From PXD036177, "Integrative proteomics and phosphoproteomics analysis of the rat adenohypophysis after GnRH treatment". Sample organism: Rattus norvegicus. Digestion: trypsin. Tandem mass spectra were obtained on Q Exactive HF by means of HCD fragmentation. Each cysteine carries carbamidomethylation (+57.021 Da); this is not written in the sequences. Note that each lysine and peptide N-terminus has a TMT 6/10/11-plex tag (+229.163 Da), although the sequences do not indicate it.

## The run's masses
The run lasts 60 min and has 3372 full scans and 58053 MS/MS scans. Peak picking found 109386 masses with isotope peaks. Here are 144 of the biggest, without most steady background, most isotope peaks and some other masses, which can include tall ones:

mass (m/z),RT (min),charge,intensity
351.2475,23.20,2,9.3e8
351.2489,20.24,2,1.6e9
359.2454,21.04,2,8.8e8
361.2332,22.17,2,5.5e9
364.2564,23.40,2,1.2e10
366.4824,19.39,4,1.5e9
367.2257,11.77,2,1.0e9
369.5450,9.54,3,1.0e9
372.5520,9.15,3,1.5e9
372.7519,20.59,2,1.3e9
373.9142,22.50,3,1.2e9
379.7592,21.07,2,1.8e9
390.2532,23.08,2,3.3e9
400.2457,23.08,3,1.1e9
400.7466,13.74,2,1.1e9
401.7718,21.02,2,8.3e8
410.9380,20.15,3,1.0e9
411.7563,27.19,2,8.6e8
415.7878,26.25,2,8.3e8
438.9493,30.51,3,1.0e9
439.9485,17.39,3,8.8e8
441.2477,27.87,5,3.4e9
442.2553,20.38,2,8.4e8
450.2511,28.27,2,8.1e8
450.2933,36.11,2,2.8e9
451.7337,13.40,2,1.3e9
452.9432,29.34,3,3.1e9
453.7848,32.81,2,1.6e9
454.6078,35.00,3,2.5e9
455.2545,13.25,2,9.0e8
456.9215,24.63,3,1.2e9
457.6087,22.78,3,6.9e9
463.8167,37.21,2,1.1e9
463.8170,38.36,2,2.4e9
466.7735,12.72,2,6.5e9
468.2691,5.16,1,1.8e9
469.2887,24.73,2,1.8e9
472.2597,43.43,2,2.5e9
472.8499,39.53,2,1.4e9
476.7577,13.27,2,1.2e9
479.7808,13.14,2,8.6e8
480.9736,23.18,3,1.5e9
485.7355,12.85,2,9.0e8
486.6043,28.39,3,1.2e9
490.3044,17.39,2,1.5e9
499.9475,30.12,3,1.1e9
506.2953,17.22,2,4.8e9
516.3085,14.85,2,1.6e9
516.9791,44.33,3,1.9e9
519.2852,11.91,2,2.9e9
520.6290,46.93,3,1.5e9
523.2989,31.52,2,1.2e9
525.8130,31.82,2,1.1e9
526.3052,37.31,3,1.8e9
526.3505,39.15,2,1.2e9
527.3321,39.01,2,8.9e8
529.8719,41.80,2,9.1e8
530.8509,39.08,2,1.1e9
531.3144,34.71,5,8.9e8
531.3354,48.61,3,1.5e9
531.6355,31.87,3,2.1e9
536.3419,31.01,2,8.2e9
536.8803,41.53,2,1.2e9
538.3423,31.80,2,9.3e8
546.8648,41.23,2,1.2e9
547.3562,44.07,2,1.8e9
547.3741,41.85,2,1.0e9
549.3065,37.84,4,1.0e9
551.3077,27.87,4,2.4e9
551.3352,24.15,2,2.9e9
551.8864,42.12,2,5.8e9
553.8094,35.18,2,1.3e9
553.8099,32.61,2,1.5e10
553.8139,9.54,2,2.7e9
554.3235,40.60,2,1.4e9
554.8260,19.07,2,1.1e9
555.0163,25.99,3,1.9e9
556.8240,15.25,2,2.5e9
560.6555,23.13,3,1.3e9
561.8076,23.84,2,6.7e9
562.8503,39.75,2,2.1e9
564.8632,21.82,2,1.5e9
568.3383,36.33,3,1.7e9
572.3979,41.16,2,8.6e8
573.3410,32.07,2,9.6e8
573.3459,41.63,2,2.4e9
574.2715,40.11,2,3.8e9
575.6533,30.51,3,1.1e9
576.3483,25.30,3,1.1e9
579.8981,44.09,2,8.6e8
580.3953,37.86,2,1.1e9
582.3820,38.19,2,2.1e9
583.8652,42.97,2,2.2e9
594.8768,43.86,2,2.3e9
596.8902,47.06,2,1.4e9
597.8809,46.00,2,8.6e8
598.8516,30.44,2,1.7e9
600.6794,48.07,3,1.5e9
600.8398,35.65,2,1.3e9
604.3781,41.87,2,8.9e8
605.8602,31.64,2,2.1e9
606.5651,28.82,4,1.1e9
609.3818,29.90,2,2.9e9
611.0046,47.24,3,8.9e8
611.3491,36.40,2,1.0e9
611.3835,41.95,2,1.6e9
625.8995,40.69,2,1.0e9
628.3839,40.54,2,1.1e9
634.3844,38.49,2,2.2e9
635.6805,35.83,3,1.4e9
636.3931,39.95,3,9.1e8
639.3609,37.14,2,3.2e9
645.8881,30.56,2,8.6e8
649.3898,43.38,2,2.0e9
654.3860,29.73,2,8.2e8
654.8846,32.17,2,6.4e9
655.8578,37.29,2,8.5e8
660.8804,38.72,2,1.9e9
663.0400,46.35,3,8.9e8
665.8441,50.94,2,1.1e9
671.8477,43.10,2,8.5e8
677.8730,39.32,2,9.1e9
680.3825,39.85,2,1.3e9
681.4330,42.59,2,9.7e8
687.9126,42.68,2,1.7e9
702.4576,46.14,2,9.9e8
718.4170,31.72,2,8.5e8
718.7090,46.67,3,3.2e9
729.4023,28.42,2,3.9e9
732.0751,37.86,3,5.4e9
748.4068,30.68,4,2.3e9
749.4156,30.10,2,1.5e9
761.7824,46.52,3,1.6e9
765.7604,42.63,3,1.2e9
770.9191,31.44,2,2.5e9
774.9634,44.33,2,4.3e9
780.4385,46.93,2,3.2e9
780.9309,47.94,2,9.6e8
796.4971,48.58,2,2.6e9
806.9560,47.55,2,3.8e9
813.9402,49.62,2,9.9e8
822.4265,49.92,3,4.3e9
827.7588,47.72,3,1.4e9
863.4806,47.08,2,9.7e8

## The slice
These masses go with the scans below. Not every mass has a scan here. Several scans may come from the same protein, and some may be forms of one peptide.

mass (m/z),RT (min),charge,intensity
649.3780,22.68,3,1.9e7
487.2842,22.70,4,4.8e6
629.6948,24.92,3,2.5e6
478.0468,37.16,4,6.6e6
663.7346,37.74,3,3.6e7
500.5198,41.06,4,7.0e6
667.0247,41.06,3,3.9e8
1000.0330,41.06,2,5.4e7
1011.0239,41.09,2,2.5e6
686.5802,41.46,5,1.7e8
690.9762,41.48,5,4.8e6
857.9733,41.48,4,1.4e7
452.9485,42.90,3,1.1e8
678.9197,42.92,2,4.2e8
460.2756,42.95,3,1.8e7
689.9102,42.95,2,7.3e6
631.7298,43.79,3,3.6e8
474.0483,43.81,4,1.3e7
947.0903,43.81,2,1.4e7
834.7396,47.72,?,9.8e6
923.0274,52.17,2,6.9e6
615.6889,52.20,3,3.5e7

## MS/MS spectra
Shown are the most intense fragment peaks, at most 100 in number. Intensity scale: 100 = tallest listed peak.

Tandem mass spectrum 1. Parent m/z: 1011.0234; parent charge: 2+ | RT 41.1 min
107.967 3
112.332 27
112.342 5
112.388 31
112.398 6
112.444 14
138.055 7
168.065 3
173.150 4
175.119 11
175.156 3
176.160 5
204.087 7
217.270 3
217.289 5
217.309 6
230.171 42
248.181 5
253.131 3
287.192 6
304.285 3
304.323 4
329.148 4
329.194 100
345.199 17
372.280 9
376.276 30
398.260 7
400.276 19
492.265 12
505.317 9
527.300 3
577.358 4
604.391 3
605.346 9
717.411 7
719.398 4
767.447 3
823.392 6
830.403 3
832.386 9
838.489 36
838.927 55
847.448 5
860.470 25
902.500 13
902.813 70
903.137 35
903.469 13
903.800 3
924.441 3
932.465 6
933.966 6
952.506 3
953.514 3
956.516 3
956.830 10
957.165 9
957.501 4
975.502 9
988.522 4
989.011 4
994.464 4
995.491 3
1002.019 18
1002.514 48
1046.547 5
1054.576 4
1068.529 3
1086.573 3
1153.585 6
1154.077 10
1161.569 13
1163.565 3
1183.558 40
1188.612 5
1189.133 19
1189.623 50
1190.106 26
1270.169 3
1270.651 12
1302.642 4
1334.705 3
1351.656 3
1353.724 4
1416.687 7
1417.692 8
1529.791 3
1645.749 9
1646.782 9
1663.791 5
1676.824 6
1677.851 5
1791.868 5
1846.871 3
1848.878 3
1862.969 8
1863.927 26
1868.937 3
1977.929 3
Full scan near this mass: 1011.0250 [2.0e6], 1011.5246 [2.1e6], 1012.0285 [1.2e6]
Hits: none found

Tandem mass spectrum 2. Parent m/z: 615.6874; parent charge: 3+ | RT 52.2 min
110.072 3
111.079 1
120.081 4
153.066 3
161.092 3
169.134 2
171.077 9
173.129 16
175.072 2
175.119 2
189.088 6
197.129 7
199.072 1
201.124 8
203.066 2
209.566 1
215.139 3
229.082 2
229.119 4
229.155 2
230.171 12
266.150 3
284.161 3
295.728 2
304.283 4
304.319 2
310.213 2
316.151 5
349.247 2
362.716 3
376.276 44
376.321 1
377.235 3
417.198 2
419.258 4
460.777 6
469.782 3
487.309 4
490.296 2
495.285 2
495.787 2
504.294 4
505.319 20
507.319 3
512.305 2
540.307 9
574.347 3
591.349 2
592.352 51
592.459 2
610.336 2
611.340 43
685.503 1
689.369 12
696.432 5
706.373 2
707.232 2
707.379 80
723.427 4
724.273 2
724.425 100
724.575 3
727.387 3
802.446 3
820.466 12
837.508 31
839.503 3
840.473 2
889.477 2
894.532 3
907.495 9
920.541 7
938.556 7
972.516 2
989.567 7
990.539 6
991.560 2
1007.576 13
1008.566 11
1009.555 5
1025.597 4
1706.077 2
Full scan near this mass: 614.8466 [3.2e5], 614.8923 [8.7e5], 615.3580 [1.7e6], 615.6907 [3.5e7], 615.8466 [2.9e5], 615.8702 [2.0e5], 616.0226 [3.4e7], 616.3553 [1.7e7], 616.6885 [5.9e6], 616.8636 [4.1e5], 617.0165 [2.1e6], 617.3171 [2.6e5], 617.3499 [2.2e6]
Hits:
1. FYALLTSIDSEK | 0.99
Protein: Secretogranin-3 (Scg3, P47868)
Fragment ions:
- 120.081: imm. F
- 161.092: internal-TS-CO
- 171.077: internal-TS-H2O
- 173.129: internal-SI-CO
- 175.072: internal-DS-CO
- 189.088: internal-TS
- 197.129: internal-LT-H2O
- 201.124: internal-SI
- 203.066: internal-DS
- 215.139: internal-LT
- 229.119: internal-ID
- 230.171: cleaved tag
- 316.151: internal-SID
- 349.247: a(1)+
- 376.276: y(1)+
- 377.235: b(1)+
- 417.198: internal-TSID
- 487.309: y(2)-H2O+
- 505.319: y(2)+
- 512.305: a(2)+
- 540.307: b(2)+
- 592.352: y(3)+
- 611.340: b(3)+
- 689.369: y(4)-H2O+
- 696.432: a(4)+
- 707.379: y(4)+
- 724.425: b(4)+
- 802.446: y(5)-H2O+
- 820.466: y(5)+
- 837.508: b(5)+
- 889.477: y(6)-H2O+
- 907.495: y(6)+
- 920.541: b(6)-H2O+
- 938.556: b(6)+
- 990.539: y(7)-H2O+
- 1007.576: b(7)-H2O+
- 1025.597: b(7)+

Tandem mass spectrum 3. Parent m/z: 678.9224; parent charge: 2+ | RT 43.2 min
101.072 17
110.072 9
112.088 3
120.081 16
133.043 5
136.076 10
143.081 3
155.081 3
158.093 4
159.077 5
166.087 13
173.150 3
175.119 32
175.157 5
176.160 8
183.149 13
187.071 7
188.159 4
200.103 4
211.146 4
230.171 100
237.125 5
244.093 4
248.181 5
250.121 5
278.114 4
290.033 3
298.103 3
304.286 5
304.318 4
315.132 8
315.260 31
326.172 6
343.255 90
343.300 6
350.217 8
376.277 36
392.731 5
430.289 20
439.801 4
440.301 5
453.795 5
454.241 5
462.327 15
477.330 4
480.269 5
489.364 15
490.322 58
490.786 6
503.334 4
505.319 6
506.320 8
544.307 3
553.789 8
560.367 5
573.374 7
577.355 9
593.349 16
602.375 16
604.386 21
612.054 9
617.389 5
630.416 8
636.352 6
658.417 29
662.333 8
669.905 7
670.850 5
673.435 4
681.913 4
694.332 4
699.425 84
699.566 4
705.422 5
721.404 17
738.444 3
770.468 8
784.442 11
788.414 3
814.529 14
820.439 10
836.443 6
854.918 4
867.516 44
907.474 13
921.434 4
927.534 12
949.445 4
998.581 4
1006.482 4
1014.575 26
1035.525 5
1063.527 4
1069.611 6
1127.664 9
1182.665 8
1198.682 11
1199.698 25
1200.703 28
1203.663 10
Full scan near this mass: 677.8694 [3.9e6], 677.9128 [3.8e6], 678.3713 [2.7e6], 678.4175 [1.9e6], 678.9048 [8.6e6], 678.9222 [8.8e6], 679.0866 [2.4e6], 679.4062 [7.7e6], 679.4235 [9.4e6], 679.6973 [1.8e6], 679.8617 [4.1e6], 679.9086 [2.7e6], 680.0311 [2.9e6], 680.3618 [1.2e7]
Hits:
1. LFPAPPEK | 0.99
Protein: Secretogranin-3 (Scg3, P47868)
Fragment ions:
- 120.081: imm. F
- 230.171: cleaved tag
- 315.260: a(1)+
- 343.255: b(1)+
- 350.217: y(4)++
- 376.277: y(1)+
- 462.327: a(2)+
- 490.322: b(2)+
- 505.319: y(2)+
- 602.375: y(3)+
- 630.416: a(4)+
- 658.417: b(4)+
- 699.425: y(4)+
- 770.468: y(5)+
- 867.516: y(6)+

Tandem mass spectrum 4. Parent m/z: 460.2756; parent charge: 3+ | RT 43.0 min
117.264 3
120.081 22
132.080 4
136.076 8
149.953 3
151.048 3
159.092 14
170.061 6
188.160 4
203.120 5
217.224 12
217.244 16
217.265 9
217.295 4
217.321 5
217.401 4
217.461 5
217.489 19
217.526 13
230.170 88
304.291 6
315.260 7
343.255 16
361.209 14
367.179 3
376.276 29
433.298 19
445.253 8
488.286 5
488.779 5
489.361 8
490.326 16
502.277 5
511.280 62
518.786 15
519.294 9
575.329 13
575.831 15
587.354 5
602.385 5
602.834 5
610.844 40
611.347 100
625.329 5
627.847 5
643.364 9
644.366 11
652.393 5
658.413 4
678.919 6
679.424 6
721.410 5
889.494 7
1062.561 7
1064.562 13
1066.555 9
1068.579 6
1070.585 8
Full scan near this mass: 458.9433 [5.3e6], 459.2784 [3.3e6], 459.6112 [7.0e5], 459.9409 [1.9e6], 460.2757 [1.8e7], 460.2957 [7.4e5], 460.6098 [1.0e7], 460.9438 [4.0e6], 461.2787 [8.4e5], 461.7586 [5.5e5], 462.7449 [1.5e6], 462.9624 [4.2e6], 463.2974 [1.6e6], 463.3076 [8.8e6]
Against scan 3, the neutral mass is about 21.97 Da heavier. Recurring here: that scan's b(1)+, b(2)+, b(4)+ and y(1)+. Moved by the same mass, divided by the ion's charge: that scan's y(4)+ to 721.410, y(4)++ to 361.209, y(6)+ to 889.494.
Hits:
1. LFPAPPEK with a sodium ion in place of a proton (+21.982 Da); the site is not settled | 0.90
Protein: Secretogranin-3 (Scg3, P47868)
Fragment ions:
- 120.081: imm. F
- 230.170: cleaved tag
- 315.260: a(1)+
- 343.255: b(1)+
- 361.209: y(4)++
- 376.276: y(1)+
- 445.253: y(6)++
- 490.326: b(2)+
- 518.786: y(7)++
- 658.413: b(4)+
- 721.410: y(4)+
- 889.494: y(6)+

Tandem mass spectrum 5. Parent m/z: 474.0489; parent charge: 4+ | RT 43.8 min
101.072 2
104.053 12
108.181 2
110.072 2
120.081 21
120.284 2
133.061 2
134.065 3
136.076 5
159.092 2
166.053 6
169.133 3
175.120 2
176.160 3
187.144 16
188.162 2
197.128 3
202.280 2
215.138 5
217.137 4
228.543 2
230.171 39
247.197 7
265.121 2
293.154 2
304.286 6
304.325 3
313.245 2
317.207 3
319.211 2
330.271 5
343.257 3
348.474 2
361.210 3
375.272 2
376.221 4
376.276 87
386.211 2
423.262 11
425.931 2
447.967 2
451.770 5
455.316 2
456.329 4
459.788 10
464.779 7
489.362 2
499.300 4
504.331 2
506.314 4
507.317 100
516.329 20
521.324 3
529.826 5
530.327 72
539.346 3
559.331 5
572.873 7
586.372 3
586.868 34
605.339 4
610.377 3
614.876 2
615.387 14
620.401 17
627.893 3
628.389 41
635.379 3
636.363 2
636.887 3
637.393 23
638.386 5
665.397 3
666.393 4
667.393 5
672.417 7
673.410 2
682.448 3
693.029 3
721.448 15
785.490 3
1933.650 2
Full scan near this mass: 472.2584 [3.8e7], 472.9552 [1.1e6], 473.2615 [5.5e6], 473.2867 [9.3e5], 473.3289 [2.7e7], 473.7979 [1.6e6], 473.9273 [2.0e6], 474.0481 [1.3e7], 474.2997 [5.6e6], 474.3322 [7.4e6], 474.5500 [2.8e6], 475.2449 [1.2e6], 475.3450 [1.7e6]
Hits:
1. EKETLITIMK | 0.99
Protein: Secretogranin-3 (Scg3, P47868)
Fragment ions:
- 104.053: imm. M
- 187.144: internal-TL-CO
- 197.128: internal-TL-H2O
- 215.138: internal-TL
- 230.171: cleaved tag
- 376.276: y(1)+
- 423.262: b(3)++
- 464.779: b(4)-H2O++
- 507.317: y(2)+
- 521.324: b(5)-H2O++
- 530.327: b(5)++
- 586.868: b(6)++
- 620.401: y(3)+
- 628.389: b(7)-H2O++
- 637.393: b(7)++
- 721.448: y(4)+

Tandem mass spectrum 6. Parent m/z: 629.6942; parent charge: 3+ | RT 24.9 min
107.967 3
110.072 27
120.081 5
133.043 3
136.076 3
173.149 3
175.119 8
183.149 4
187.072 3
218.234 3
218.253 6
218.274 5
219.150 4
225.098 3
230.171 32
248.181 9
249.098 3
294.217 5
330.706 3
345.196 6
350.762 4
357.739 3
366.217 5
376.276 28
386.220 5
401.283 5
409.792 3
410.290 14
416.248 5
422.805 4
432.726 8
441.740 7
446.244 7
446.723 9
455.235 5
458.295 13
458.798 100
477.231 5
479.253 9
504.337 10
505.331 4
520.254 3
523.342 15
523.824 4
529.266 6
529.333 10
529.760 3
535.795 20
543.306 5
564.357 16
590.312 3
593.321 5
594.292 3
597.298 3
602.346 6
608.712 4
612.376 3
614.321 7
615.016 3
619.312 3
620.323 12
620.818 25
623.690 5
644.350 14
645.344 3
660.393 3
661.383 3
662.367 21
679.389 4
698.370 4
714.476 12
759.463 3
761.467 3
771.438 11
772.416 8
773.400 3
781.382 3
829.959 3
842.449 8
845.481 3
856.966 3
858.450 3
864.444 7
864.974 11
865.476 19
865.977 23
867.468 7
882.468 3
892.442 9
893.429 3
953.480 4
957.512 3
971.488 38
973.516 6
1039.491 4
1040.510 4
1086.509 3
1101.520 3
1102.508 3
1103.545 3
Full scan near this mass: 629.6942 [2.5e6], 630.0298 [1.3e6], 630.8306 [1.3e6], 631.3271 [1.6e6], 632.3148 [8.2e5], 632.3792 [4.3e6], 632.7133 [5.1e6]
Hits:
1. KLTDEYDSTK | 0.99
Protein: Secretogranin-3 (Scg3, P47868)
Fragment ions:
- 136.076: imm. Y
- 230.171: cleaved tag
- 294.217: b(1)++
- 350.762: b(2)++
- 376.276: y(1)+
- 401.283: b(3)++
- 458.798: b(4)++
- 564.357: y(3)+
- 594.292: y(8)++
- 623.690: precursor-H2O+++
- 661.383: y(4)-H2O+
- 662.367: b(7)++
- 679.389: y(4)+
- 842.449: y(5)+
- 953.480: y(6)-H2O+
- 971.488: y(6)+
- 1086.509: y(7)+

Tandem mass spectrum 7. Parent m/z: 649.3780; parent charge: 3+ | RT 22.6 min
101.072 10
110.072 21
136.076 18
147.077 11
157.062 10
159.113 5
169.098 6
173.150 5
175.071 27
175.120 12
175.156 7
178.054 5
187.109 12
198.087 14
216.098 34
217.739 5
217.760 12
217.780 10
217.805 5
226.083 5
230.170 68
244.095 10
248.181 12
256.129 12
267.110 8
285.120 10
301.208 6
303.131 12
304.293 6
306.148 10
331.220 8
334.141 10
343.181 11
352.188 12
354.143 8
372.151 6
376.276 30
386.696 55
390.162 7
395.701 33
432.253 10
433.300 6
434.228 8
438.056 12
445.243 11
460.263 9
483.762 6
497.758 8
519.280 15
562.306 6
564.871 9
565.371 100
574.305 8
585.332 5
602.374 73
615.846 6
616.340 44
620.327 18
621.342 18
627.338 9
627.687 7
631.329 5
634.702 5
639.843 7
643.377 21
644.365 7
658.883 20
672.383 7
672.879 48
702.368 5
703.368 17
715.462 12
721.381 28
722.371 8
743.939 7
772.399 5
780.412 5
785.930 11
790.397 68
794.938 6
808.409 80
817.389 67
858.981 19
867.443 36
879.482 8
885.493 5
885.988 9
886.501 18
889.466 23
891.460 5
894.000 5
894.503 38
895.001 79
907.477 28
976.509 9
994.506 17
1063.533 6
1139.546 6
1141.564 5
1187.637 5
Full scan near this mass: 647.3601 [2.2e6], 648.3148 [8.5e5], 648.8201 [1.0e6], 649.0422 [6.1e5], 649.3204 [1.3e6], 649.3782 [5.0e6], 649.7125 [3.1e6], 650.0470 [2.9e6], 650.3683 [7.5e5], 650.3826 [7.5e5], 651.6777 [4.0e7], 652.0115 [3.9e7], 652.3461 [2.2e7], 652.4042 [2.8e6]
Hits:
1. TENQDGKIPEK | 0.99
Protein: Secretogranin-3 (Scg3, P47868)
Fragment ions:
- 101.072: imm. Q
- 230.170: cleaved tag
- 331.220: b(1)+
- 354.143: internal-ENQ-H2O
- 372.151: internal-ENQ
- 376.276: y(1)+
- 460.263: b(2)+
- 565.371: y(6)++
- 574.305: b(3)+
- 602.374: y(3)+
- 616.340: b(7)++
- 643.377: precursor-H2O+++
- 672.879: b(8)++
- 702.368: b(4)+
- 715.462: y(4)+
- 743.939: y(9)++
- 785.930: b(10)++
- 817.389: b(5)+

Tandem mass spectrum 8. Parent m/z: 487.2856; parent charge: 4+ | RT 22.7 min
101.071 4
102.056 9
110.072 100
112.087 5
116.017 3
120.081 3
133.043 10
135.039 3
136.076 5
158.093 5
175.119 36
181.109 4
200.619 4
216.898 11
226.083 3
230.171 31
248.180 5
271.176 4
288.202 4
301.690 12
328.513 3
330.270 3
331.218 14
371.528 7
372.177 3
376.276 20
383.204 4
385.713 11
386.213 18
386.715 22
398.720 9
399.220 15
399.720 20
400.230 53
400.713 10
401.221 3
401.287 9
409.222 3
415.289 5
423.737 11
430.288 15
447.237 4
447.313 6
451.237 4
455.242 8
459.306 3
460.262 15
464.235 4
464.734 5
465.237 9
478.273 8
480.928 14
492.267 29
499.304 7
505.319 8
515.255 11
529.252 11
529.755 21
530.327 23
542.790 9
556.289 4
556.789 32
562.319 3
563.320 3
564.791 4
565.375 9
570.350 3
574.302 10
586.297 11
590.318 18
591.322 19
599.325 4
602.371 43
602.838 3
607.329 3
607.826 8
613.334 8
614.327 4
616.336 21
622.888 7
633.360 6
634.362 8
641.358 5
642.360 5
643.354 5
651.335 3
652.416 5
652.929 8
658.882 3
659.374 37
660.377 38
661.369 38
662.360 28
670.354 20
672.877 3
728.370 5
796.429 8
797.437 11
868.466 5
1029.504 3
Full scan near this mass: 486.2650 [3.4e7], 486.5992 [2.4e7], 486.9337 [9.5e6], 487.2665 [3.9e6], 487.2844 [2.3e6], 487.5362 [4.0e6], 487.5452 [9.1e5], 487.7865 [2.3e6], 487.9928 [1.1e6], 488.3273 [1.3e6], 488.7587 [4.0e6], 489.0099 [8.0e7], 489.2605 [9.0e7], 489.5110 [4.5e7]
Same neutral mass as scan 7, in a different charge state and at about the same time. Shared peaks include that scan's b(1)+, b(2)+, b(3)+, b(7)++, b(8)++, y(1)+, y(3)+ and y(6)++.
Hits:
1. TENQDGKIPEK | 0.99
Protein: Secretogranin-3 (Scg3, P47868)
Fragment ions:
- 101.071: imm. Q
- 102.056: imm. E
- 230.171: cleaved tag
- 301.690: y(3)++
- 331.218: b(1)+
- 376.276: y(1)+
- 460.262: b(2)+
- 505.319: y(2)+
- 556.289: b(3)-H2O+
- 565.375: y(6)++
- 574.302: b(3)+
- 602.371: y(3)+
- 607.329: b(7)-H2O++
- 607.826: b(7)-NH3++
- 616.336: b(7)++
- 622.888: y(7)++
- 672.877: b(8)++
Further peaks fit a co-eluting peptide: TVCAHEELLR (3+), giving y(1)+ 175.119, y(2)+ 288.202, y(3)+ 401.287, b(2)+ 430.288, y(4)+ 530.327, b(3)+ 590.318, y(5)+ 659.374, y(6)+ 796.429

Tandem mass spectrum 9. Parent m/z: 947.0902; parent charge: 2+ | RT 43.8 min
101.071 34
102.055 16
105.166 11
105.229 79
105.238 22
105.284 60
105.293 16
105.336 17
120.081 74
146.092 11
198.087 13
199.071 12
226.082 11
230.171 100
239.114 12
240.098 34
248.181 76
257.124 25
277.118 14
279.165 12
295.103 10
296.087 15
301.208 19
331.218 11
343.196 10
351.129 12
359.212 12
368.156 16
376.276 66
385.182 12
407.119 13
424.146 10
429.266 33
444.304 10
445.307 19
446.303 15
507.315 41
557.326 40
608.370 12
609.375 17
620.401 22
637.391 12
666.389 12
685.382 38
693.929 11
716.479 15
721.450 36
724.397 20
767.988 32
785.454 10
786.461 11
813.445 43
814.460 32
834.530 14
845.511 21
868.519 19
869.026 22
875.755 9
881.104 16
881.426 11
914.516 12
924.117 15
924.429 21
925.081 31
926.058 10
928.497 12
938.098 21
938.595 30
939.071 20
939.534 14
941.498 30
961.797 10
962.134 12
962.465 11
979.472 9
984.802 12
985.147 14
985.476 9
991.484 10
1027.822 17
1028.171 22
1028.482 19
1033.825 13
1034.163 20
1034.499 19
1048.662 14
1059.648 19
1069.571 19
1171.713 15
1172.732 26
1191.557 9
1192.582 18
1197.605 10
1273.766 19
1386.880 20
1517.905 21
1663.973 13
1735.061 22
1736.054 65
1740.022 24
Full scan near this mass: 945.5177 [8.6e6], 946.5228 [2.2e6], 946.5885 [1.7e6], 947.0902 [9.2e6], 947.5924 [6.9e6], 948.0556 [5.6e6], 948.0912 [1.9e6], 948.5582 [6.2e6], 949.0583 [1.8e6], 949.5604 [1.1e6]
Same neutral mass as scan 5, at another charge and at about the same time. Recurring here: scan 5's b(7)++, y(1)+, y(2)+, y(3)+ and y(4)+.
Hits:
1. EKETLITIMK | 0.99
Protein: Secretogranin-3 (Scg3, P47868)
Fragment ions:
- 102.055: imm. E
- 230.171: cleaved tag
- 331.218: a(1)+
- 359.212: b(1)+
- 376.276: y(1)+
- 507.315: y(2)+
- 620.401: y(3)+
- 637.391: b(7)++
- 693.929: b(8)++
- 716.479: b(2)+
- 721.450: y(4)+
- 767.988: y(9)++
- 834.530: y(5)+
- 845.511: b(3)+
- 938.098: precursor-H2O++
- 938.595: precursor-H2O++ iso1
- 1048.662: y(7)+
- 1059.648: b(5)+
- 1172.732: b(6)+
- 1273.766: b(7)+
- 1386.880: b(8)+
- 1517.905: b(9)+

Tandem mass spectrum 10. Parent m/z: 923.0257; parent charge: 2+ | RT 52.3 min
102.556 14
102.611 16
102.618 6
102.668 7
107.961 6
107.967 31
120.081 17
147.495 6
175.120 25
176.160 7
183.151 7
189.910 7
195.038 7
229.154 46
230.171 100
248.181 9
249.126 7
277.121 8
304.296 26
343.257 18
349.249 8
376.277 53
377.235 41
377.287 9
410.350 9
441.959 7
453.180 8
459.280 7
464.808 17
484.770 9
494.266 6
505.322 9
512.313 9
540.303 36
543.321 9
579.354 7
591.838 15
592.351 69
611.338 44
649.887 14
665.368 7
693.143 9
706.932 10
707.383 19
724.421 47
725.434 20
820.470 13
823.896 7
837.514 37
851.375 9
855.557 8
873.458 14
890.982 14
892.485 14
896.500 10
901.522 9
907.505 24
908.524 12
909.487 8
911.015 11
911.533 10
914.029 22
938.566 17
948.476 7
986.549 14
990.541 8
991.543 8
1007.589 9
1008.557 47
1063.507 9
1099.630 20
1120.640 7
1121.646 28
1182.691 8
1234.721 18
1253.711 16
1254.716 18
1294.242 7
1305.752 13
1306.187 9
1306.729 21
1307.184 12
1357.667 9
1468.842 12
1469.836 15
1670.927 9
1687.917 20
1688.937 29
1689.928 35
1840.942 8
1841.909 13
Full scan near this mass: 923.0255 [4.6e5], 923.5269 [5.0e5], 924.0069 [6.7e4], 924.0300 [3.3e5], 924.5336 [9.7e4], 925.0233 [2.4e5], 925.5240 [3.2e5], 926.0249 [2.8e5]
Same neutral mass as scan 2, in a different charge state and at about the same time. The peaks in common include that scan's b(5)+, b(6)+, y(1)+, y(2)+, y(3)+, y(4)+, y(5)+ and y(6)+.
Hits:
1. FYALLTSIDSEK | 0.99
Protein: Secretogranin-3 (Scg3, P47868)
Fragment ions:
- 120.081: imm. F
- 230.171: cleaved tag
- 349.249: a(1)+
- 376.277: y(1)+
- 377.235: b(1)+
- 505.322: y(2)+
- 512.313: a(2)+
- 540.303: b(2)+
- 592.351: y(3)+
- 611.338: b(3)+
- 707.383: y(4)+
- 724.421: b(4)+
- 820.470: y(5)+
- 837.514: b(5)+
- 907.505: y(6)+
- 914.029: precursor-H2O++
- 938.566: b(6)+
- 990.541: y(7)-H2O+
- 991.543: y(7)-H2O+ iso1
- 1007.589: b(7)-H2O+
- 1008.557: y(7)+
- 1120.640: b(8)-H2O+
- 1121.646: y(8)+
- 1234.721: y(9)+
- 1253.711: b(9)+
- 1254.716: b(9)+ iso1
- 1305.752: y(10)+
- 1468.842: y(11)+
- 1469.836: y(11)+ iso1

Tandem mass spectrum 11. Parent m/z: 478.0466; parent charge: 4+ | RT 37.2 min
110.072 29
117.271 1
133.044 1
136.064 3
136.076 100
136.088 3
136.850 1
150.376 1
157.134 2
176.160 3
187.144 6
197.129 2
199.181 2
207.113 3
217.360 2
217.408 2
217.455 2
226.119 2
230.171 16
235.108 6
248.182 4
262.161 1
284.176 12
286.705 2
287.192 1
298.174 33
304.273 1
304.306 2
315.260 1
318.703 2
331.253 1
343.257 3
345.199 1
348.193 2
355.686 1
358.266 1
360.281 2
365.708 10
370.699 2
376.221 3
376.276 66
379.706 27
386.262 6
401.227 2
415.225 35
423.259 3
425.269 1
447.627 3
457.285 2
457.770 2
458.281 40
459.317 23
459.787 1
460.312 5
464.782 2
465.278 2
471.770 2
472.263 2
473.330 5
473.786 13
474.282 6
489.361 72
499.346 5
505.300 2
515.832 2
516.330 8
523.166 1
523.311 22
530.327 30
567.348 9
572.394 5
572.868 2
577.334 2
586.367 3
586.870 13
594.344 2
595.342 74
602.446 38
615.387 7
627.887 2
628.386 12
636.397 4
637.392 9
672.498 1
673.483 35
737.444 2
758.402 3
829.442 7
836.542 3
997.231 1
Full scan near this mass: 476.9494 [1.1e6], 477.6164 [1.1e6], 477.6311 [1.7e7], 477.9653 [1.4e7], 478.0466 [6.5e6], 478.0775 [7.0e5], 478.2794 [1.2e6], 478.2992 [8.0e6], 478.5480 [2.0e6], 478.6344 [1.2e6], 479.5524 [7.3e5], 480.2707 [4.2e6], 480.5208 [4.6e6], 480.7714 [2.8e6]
Relative to scan 5, this peptide measures about 15.99 Da heavier. The peaks in common include scan 5's b(3)++, b(5)++, b(6)++, b(7)++ and y(1)+. Moved by the same mass: scan 5's y(2)+ to 523.311, y(3)+ to 636.397, y(4)+ to 737.444.
Hits:
1. EKETLITIM[Oxidation]K | 0.99
Protein: Secretogranin-3 (Scg3, P47868)
Fragment ions:
- 230.171: cleaved tag
- 262.161: y(2)++
- 286.705: y(3)-CH4SO++
- 318.703: y(3)++
- 358.266: y(1)-H2O+
- 376.276: y(1)+
- 423.259: b(3)++
- 459.317: y(2)-CH4SO+
- 464.782: b(4)-H2O++
- 473.786: b(4)++
- 505.300: y(2)-H2O+
- 523.311: y(2)+
- 530.327: b(5)++
- 572.394: y(3)-CH4SO+
- 586.870: b(6)++
- 628.386: b(7)-H2O++
- 636.397: y(3)+
- 637.392: b(7)++
- 737.444: y(4)+

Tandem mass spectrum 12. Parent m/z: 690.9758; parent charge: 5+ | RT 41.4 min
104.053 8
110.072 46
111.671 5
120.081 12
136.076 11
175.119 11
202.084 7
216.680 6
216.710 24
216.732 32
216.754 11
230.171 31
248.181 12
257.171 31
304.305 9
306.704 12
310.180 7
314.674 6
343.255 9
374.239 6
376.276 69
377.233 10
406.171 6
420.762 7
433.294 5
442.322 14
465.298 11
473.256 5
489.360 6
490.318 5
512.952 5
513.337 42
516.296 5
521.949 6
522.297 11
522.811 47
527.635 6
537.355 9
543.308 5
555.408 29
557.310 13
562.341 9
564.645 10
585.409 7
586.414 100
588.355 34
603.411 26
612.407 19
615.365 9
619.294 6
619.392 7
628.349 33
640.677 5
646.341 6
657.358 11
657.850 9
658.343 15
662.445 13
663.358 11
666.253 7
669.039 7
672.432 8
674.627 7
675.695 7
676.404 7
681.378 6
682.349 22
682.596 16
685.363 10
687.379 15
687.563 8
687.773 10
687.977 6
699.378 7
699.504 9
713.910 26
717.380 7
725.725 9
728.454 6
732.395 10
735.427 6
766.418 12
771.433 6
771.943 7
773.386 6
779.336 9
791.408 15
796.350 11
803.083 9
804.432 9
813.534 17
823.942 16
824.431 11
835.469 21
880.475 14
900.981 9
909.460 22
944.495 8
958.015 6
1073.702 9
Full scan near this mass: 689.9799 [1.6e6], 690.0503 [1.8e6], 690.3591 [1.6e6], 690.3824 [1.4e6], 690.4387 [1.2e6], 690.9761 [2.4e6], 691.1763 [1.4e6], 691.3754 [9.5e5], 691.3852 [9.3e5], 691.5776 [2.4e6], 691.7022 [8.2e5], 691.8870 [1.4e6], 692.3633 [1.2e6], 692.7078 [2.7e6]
Hits:
1. KVQDDPDGLHQLDGTPLTAEDIVHK with a sodium ion in place of a proton (+21.982 Da) (unlocalised) | 0.90
Protein: Secretogranin-3 (Scg3, P47868)
Fragment ions:
- 110.072: imm. H
- 230.171: cleaved tag
- 257.171: y(2)++
- 306.704: y(3)++
- 376.276: y(1)+
- 420.762: y(5)++
- 465.298: b(4)++
- 513.337: y(2)+
- 521.949: b(10)+++
- 522.811: b(5)++
- 564.645: b(11)+++
- 612.407: y(3)+
- 640.677: b(13)+++
- 657.358: b(8)++
- 675.695: y(16)+++
- 687.379: y(10)++
- 687.563: precursor-NH3^5
- 713.910: b(9)++
- 725.725: b(16)+++
- 732.395: y(18)+++
- 766.418: y(12)++
- 803.083: y(20)+++
- 823.942: y(13)++
- 880.475: y(14)++
- 909.460: b(21)+++
- 944.495: y(15)++

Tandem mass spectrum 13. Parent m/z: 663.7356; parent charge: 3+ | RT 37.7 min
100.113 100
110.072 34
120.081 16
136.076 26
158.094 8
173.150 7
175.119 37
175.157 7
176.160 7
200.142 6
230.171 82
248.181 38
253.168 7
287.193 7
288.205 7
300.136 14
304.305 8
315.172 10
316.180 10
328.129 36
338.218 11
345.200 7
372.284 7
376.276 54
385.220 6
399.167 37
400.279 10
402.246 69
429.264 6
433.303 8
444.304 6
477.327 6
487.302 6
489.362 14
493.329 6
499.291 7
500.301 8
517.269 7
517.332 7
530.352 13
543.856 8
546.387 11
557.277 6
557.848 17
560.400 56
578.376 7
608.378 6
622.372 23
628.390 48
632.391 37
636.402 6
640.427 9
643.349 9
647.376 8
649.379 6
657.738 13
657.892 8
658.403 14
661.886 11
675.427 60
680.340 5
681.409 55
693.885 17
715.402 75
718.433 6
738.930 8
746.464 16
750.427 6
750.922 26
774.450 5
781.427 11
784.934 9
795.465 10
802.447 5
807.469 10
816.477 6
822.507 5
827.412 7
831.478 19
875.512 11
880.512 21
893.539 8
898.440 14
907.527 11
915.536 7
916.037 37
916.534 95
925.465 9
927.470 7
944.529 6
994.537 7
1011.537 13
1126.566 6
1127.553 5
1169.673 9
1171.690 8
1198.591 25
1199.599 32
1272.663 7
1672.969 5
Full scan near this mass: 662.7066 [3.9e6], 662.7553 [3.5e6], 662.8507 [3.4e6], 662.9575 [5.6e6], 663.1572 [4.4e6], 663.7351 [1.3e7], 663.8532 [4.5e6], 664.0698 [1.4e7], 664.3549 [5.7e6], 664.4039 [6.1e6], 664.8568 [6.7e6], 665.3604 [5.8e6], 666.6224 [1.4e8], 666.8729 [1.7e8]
Hits:
1. GILDKEEAN[Deamidated]AIK | 0.99
Protein: Secretogranin-3 (Scg3, P47868)
Fragment ions:
- 230.171: cleaved tag
- 287.193: b(1)+
- 338.218: y(4)++
- 372.284: a(2)+
- 376.276: y(1)+
- 400.279: b(2)+
- 489.362: y(2)+
- 493.329: b(5)++
- 557.848: b(6)++
- 560.400: y(3)+
- 622.372: b(7)++
- 628.390: b(4)+
- 649.379: b(8)-NH3++
- 657.738: precursor-H2O+++
- 657.892: b(8)++
- 658.403: y(4)-NH3+
- 675.427: y(4)+
- 681.409: y(8)++
- 715.402: b(9)++
- 738.930: y(9)++
- 746.464: y(5)+
- 750.922: b(10)++
- 795.465: y(10)++
- 807.469: b(11)++
- 875.512: y(6)+

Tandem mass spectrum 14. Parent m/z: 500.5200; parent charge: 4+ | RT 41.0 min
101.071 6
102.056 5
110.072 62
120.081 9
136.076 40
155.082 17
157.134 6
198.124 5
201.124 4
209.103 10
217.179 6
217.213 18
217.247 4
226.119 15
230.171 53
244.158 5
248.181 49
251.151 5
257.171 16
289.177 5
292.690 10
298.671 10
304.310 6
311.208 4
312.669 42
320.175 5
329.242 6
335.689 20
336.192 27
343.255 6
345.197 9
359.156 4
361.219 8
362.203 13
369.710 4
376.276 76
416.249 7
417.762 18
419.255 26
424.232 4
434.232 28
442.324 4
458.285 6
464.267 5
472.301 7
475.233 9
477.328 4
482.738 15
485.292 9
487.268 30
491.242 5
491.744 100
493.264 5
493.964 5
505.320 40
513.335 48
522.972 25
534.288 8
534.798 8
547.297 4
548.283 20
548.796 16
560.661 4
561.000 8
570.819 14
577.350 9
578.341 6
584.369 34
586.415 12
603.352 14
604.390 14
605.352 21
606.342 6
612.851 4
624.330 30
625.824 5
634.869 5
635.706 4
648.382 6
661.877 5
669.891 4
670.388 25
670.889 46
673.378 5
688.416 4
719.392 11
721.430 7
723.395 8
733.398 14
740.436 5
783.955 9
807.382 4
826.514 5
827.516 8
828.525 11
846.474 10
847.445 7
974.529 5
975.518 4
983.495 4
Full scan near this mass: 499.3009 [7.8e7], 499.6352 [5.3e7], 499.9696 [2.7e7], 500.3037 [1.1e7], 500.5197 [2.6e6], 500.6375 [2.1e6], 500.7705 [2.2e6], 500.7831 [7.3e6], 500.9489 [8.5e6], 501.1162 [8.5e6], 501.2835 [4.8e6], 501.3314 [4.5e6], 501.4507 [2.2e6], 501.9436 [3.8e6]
Hits:
1. DFINQQADAYVEK | 0.99
Protein: Secretogranin-3 (Scg3, P47868)
Fragment ions:
- 101.071: imm. Q
- 102.056: imm. E
- 120.081: imm. F
- 136.076: imm. Y
- 230.171: cleaved tag
- 244.158: y(2)-H2O++
- 345.197: b(1)+
- 376.276: y(1)+
- 464.267: a(2)+
- 505.320: y(2)+
- 577.350: a(3)+
- 604.390: y(3)+
- 605.352: b(3)+
- 719.392: b(4)+
- 847.445: b(5)+
- 975.518: b(6)+

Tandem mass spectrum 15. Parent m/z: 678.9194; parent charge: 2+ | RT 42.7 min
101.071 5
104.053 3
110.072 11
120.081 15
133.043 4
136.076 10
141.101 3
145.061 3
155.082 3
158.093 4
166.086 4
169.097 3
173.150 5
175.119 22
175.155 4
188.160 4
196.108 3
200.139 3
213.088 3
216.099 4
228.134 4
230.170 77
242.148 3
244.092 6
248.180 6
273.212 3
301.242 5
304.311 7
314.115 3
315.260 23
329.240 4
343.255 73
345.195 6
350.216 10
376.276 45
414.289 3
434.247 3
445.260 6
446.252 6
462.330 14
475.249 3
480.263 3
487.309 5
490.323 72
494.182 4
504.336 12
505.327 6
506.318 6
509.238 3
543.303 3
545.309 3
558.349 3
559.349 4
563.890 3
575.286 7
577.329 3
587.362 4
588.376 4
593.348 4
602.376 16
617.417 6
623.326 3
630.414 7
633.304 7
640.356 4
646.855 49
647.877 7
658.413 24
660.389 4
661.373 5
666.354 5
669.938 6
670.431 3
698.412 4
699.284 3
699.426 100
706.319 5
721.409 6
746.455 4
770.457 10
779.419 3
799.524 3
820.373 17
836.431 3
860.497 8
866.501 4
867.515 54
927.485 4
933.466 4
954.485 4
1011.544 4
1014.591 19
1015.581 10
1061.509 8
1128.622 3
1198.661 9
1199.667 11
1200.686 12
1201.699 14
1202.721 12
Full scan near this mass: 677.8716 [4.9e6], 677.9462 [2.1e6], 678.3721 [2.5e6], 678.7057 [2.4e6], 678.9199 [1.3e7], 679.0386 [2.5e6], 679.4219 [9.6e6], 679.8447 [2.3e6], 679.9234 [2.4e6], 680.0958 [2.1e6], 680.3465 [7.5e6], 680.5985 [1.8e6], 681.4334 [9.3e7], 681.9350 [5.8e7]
The same precursor as scan 3. Shared peaks include scan 3's b(2)+, b(4)+, y(1)+, y(3)+, y(4)+, y(4)++, y(5)+ and y(6)+.
Hits:
1. LFPAPPEK | 0.99
Protein: Secretogranin-3 (Scg3, P47868)
Fragment ions:
- 120.081: imm. F
- 141.101: internal-PA-CO
- 169.097: internal-PA
- 230.170: cleaved tag
- 315.260: a(1)+
- 343.255: b(1)+
- 350.216: y(4)++
- 376.276: y(1)+
- 462.330: a(2)+
- 487.309: y(2)-H2O+
- 490.323: b(2)+
- 602.376: y(3)+
- 630.414: a(4)+
- 658.413: b(4)+
- 699.426: y(4)+
- 770.457: y(5)+
- 867.515: y(6)+
- 1014.591: y(7)+

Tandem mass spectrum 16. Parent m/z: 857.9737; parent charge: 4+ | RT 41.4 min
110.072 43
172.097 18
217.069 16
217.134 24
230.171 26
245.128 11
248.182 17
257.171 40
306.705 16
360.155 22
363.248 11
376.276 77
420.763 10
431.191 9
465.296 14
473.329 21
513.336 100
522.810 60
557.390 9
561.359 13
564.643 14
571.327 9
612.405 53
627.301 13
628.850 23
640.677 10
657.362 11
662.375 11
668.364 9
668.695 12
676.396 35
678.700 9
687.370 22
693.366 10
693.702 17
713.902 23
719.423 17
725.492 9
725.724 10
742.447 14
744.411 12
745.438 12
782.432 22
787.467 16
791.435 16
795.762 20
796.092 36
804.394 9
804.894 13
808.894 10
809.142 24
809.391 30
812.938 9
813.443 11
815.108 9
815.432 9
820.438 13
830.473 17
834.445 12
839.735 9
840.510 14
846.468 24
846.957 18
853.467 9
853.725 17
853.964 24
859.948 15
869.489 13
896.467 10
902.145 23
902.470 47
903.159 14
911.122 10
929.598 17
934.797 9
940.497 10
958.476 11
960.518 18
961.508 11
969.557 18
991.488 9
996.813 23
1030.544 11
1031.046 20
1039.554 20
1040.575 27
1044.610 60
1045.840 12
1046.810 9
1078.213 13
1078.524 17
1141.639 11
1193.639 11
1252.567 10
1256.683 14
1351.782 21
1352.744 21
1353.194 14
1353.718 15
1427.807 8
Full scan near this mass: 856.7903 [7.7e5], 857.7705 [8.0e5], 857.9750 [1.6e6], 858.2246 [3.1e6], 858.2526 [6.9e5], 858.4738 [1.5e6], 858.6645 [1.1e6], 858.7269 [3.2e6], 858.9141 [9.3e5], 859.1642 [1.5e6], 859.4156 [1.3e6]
Compared with scan 12, the neutral mass is about 21.98 Da lighter. The peaks in common include scan 12's b(13)+++, b(16)+++, y(1)+, y(2)+, y(2)++, y(3)+, y(3)++ and y(5)++. Moved by the same mass, divided by the ion's charge: scan 12's b(21)+++ to 902.145, y(10)++ to 676.396, y(13)++ to 812.938, y(14)++ to 869.489, y(16)+++ to 668.364.
Hits:
1. KVQDDPDGLHQLDGTPLTAEDIVHK | 0.99
Protein: Secretogranin-3 (Scg3, P47868)
Fragment ions:
- 110.072: imm. H
- 230.171: cleaved tag
- 257.171: y(2)++
- 306.705: y(3)++
- 363.248: y(4)++
- 376.276: y(1)+
- 420.763: y(5)++
- 465.296: b(4)++
- 513.336: y(2)+
- 522.810: b(5)++
- 564.643: b(11)+++
- 612.405: y(3)+
- 627.301: internal-PLTAED
- 628.850: b(7)++
- 640.677: b(13)+++
- 657.362: b(8)++
- 668.364: y(16)+++
- 668.695: y(16)+++ iso1
- 676.396: y(10)++
- 693.366: b(15)+++
- 693.702: b(15)+++ iso1
- 713.902: b(9)++
- 725.492: y(4)+
- 725.724: b(16)+++
- 782.432: b(10)++
- 795.762: y(20)+++
- 796.092: y(20)+++ iso1
- 812.938: y(13)++
- 813.443: y(13)++ iso1
- 840.510: y(5)+
- 846.468: b(11)++
- 853.467: precursor-H2O++++
- 853.725: precursor-NH3++++
- 869.489: y(14)++
- 902.145: b(21)+++
- 960.518: b(13)++
- 969.557: y(6)+
- 1030.544: b(15)-H2O++
- 1031.046: b(15)-NH3++
- 1039.554: b(15)++
- 1044.610: b(5)+
- 1141.639: y(8)+
- 1256.683: b(7)+
- 1351.782: y(10)+

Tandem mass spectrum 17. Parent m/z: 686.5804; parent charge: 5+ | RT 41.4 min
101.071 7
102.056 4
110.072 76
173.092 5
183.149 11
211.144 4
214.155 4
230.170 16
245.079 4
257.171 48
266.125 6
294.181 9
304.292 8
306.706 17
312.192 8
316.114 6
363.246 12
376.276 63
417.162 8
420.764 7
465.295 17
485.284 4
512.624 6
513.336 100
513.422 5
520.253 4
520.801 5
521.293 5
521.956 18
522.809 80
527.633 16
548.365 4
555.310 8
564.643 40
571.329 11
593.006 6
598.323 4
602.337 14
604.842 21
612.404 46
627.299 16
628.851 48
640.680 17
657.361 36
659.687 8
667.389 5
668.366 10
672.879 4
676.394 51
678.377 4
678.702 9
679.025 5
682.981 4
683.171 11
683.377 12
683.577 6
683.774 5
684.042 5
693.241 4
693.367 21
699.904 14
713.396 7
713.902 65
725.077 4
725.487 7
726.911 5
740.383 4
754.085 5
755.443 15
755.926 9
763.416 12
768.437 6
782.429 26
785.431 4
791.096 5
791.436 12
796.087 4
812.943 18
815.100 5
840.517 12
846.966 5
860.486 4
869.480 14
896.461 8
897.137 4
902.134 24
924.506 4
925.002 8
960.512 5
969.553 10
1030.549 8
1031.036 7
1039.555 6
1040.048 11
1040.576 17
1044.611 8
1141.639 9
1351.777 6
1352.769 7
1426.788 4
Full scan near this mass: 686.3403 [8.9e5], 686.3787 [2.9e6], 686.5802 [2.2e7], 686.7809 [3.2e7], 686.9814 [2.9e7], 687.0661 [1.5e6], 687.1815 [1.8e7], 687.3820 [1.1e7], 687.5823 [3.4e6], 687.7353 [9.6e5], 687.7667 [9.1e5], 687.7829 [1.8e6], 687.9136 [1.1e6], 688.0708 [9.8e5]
Same neutral mass as scan 16, in a different charge state and at about the same time. Shared peaks include that scan's y(5)++, y(6)+, y(8)+, y(10)+, y(10)++, y(13)++, y(14)++ and y(16)+++.
Hits:
1. KVQDDPDGLHQLDGTPLTAEDIVHK | 0.99
Protein: Secretogranin-3 (Scg3, P47868)
Fragment ions:
- 101.071: imm. Q
- 102.056: imm. E
- 110.072: imm. H
- 173.092: internal-TA
- 183.149: internal-PL-CO
- 211.144: internal-PL
- 230.170: cleaved tag
- 245.079: internal-ED
- 257.171: y(2)++
- 266.125: internal-HQ
- 294.181: internal-TPL-H2O
- 306.706: y(3)++
- 312.192: internal-TPL
- 316.114: internal-AED
- 363.246: y(4)++
- 376.276: y(1)+
- 417.162: internal-TAED
- 420.764: y(5)++
- 465.295: b(4)++
- 485.284: y(6)++
- 513.336: y(2)+
- 520.253: internal-PDGLH
- 520.801: y(7)++
- 521.956: b(10)+++
- 522.809: b(5)++
- 564.643: b(11)+++
- 602.337: b(12)+++
- 612.404: y(3)+
- 627.299: internal-PLTAED
- 628.851: b(7)++
- 640.680: b(13)+++
- 657.361: b(8)++
- 659.687: b(14)+++
- 667.389: y(10)-H2O++
- 668.366: y(16)+++
- 676.394: y(10)++
- 682.981: precursor-H2O^5
- 683.171: precursor-NH3^5
- 683.377: precursor-NH3^5 iso1
- 683.577: precursor-NH3^5 iso2
- 683.774: precursor-NH3^5 iso3
- 693.367: b(15)+++
- 713.902: b(9)++
- 725.487: y(4)+
- 726.911: y(11)++
- 763.416: b(17)+++
- 782.429: b(10)++
- 812.943: y(13)++
- 840.517: y(5)+
- 860.486: y(14)-H2O++
- 869.480: y(14)++
- 902.134: b(21)+++
- 924.506: y(15)-H2O++
- 925.002: y(15)-NH3++
- 960.512: b(13)++
- 969.553: y(6)+
- 1030.549: b(15)-H2O++
- 1031.036: b(15)-NH3++
- 1039.555: b(15)++
- 1040.048: b(15)++ iso1
- 1044.611: b(5)+
- 1141.639: y(8)+
- 1351.777: y(10)+
- 1426.788: b(9)+

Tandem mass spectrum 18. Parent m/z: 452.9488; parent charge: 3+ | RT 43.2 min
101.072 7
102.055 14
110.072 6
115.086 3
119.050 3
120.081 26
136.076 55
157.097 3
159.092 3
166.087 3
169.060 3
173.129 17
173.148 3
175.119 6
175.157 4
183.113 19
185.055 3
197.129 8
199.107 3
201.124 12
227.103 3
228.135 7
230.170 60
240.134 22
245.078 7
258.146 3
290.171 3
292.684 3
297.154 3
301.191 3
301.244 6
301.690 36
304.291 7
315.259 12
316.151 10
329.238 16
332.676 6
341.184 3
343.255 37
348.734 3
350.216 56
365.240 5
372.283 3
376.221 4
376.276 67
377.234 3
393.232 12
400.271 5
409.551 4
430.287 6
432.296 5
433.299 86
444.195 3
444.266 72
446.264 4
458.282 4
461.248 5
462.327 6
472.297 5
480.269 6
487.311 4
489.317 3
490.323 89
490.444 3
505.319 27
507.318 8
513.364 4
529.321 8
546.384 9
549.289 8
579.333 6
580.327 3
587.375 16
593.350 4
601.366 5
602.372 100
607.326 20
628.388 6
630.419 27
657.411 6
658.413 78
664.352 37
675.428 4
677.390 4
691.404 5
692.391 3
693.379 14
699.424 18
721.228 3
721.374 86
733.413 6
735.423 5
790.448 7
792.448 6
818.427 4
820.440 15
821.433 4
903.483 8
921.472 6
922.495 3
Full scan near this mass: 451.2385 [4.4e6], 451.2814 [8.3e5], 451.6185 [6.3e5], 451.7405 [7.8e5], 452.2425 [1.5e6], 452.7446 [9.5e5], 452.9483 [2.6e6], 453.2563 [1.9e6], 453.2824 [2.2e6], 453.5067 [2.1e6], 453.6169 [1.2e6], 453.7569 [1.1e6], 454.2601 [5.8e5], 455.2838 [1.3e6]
The same neutral mass as scan 15, in a different charge state. Recurring here: scan 15's b(1)+, b(2)+, b(4)+, y(1)+, y(3)+, y(4)+ and y(4)++.
Hits:
1. LFPAPPEK | 0.99
Protein: Secretogranin-3 (Scg3, P47868)
Fragment ions:
- 102.055: imm. E
- 120.081: imm. F
- 230.170: cleaved tag
- 292.684: y(3)-H2O++
- 301.690: y(3)++
- 315.259: a(1)+
- 343.255: b(1)+
- 350.216: y(4)++
- 376.276: y(1)+
- 462.327: a(2)+
- 487.311: y(2)-H2O+
- 490.323: b(2)+
- 505.319: y(2)+
- 587.375: b(3)+
- 602.372: y(3)+
- 630.419: a(4)+
- 658.413: b(4)+
- 699.424: y(4)+

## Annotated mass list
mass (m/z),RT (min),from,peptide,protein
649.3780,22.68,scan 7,TENQDGKIPEK,Scg3
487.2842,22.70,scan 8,TENQDGKIPEK,Scg3
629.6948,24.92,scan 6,KLTDEYDSTK,Scg3
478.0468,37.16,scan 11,EKETLITIM[Oxidation]K,Scg3
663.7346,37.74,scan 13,GILDKEEAN[Deamidated]AIK,Scg3
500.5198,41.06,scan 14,DFINQQADAYVEK,Scg3
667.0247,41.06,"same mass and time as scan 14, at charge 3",DFINQQADAYVEK,Scg3
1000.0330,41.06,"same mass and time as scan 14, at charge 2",DFINQQADAYVEK,Scg3
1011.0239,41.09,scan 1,unlabelled,-
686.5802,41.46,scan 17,KVQDDPDGLHQLDGTPLTAEDIVHK,Scg3
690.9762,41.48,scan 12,"KVQDDPDGLHQLDGTPLTAEDIVHK, carrying a sodium ion in place of a proton (+21.982 Da) at an undetermined site",Scg3
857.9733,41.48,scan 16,KVQDDPDGLHQLDGTPLTAEDIVHK,Scg3
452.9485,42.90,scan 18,LFPAPPEK,Scg3
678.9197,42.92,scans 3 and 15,LFPAPPEK,Scg3
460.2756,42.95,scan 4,"LFPAPPEK and a sodium ion in place of a proton (+21.982 Da), position not fixed by the fragments",Scg3
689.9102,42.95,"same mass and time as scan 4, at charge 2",LFPAPPEK with a sodium ion in place of a proton (+21.982 Da) (unlocalised),Scg3
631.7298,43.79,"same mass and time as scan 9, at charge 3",EKETLITIMK,Scg3
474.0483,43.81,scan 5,EKETLITIMK,Scg3
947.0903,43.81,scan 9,EKETLITIMK,Scg3
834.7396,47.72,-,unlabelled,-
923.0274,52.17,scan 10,FYALLTSIDSEK,Scg3
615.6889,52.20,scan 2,FYALLTSIDSEK,Scg3

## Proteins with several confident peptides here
- Scans 2, 3, 4, 5, 6, 7, 8, 9, 10, 11, 12, 13, 14, 15, 16, 17 and 18: 8 peptides of Secretogranin-3 (Scg3, P47868). These scans cover residues 118-127, 133-157, 222-232, 283-294, 298-307, 357-364 and 441-465 of its 471 residues.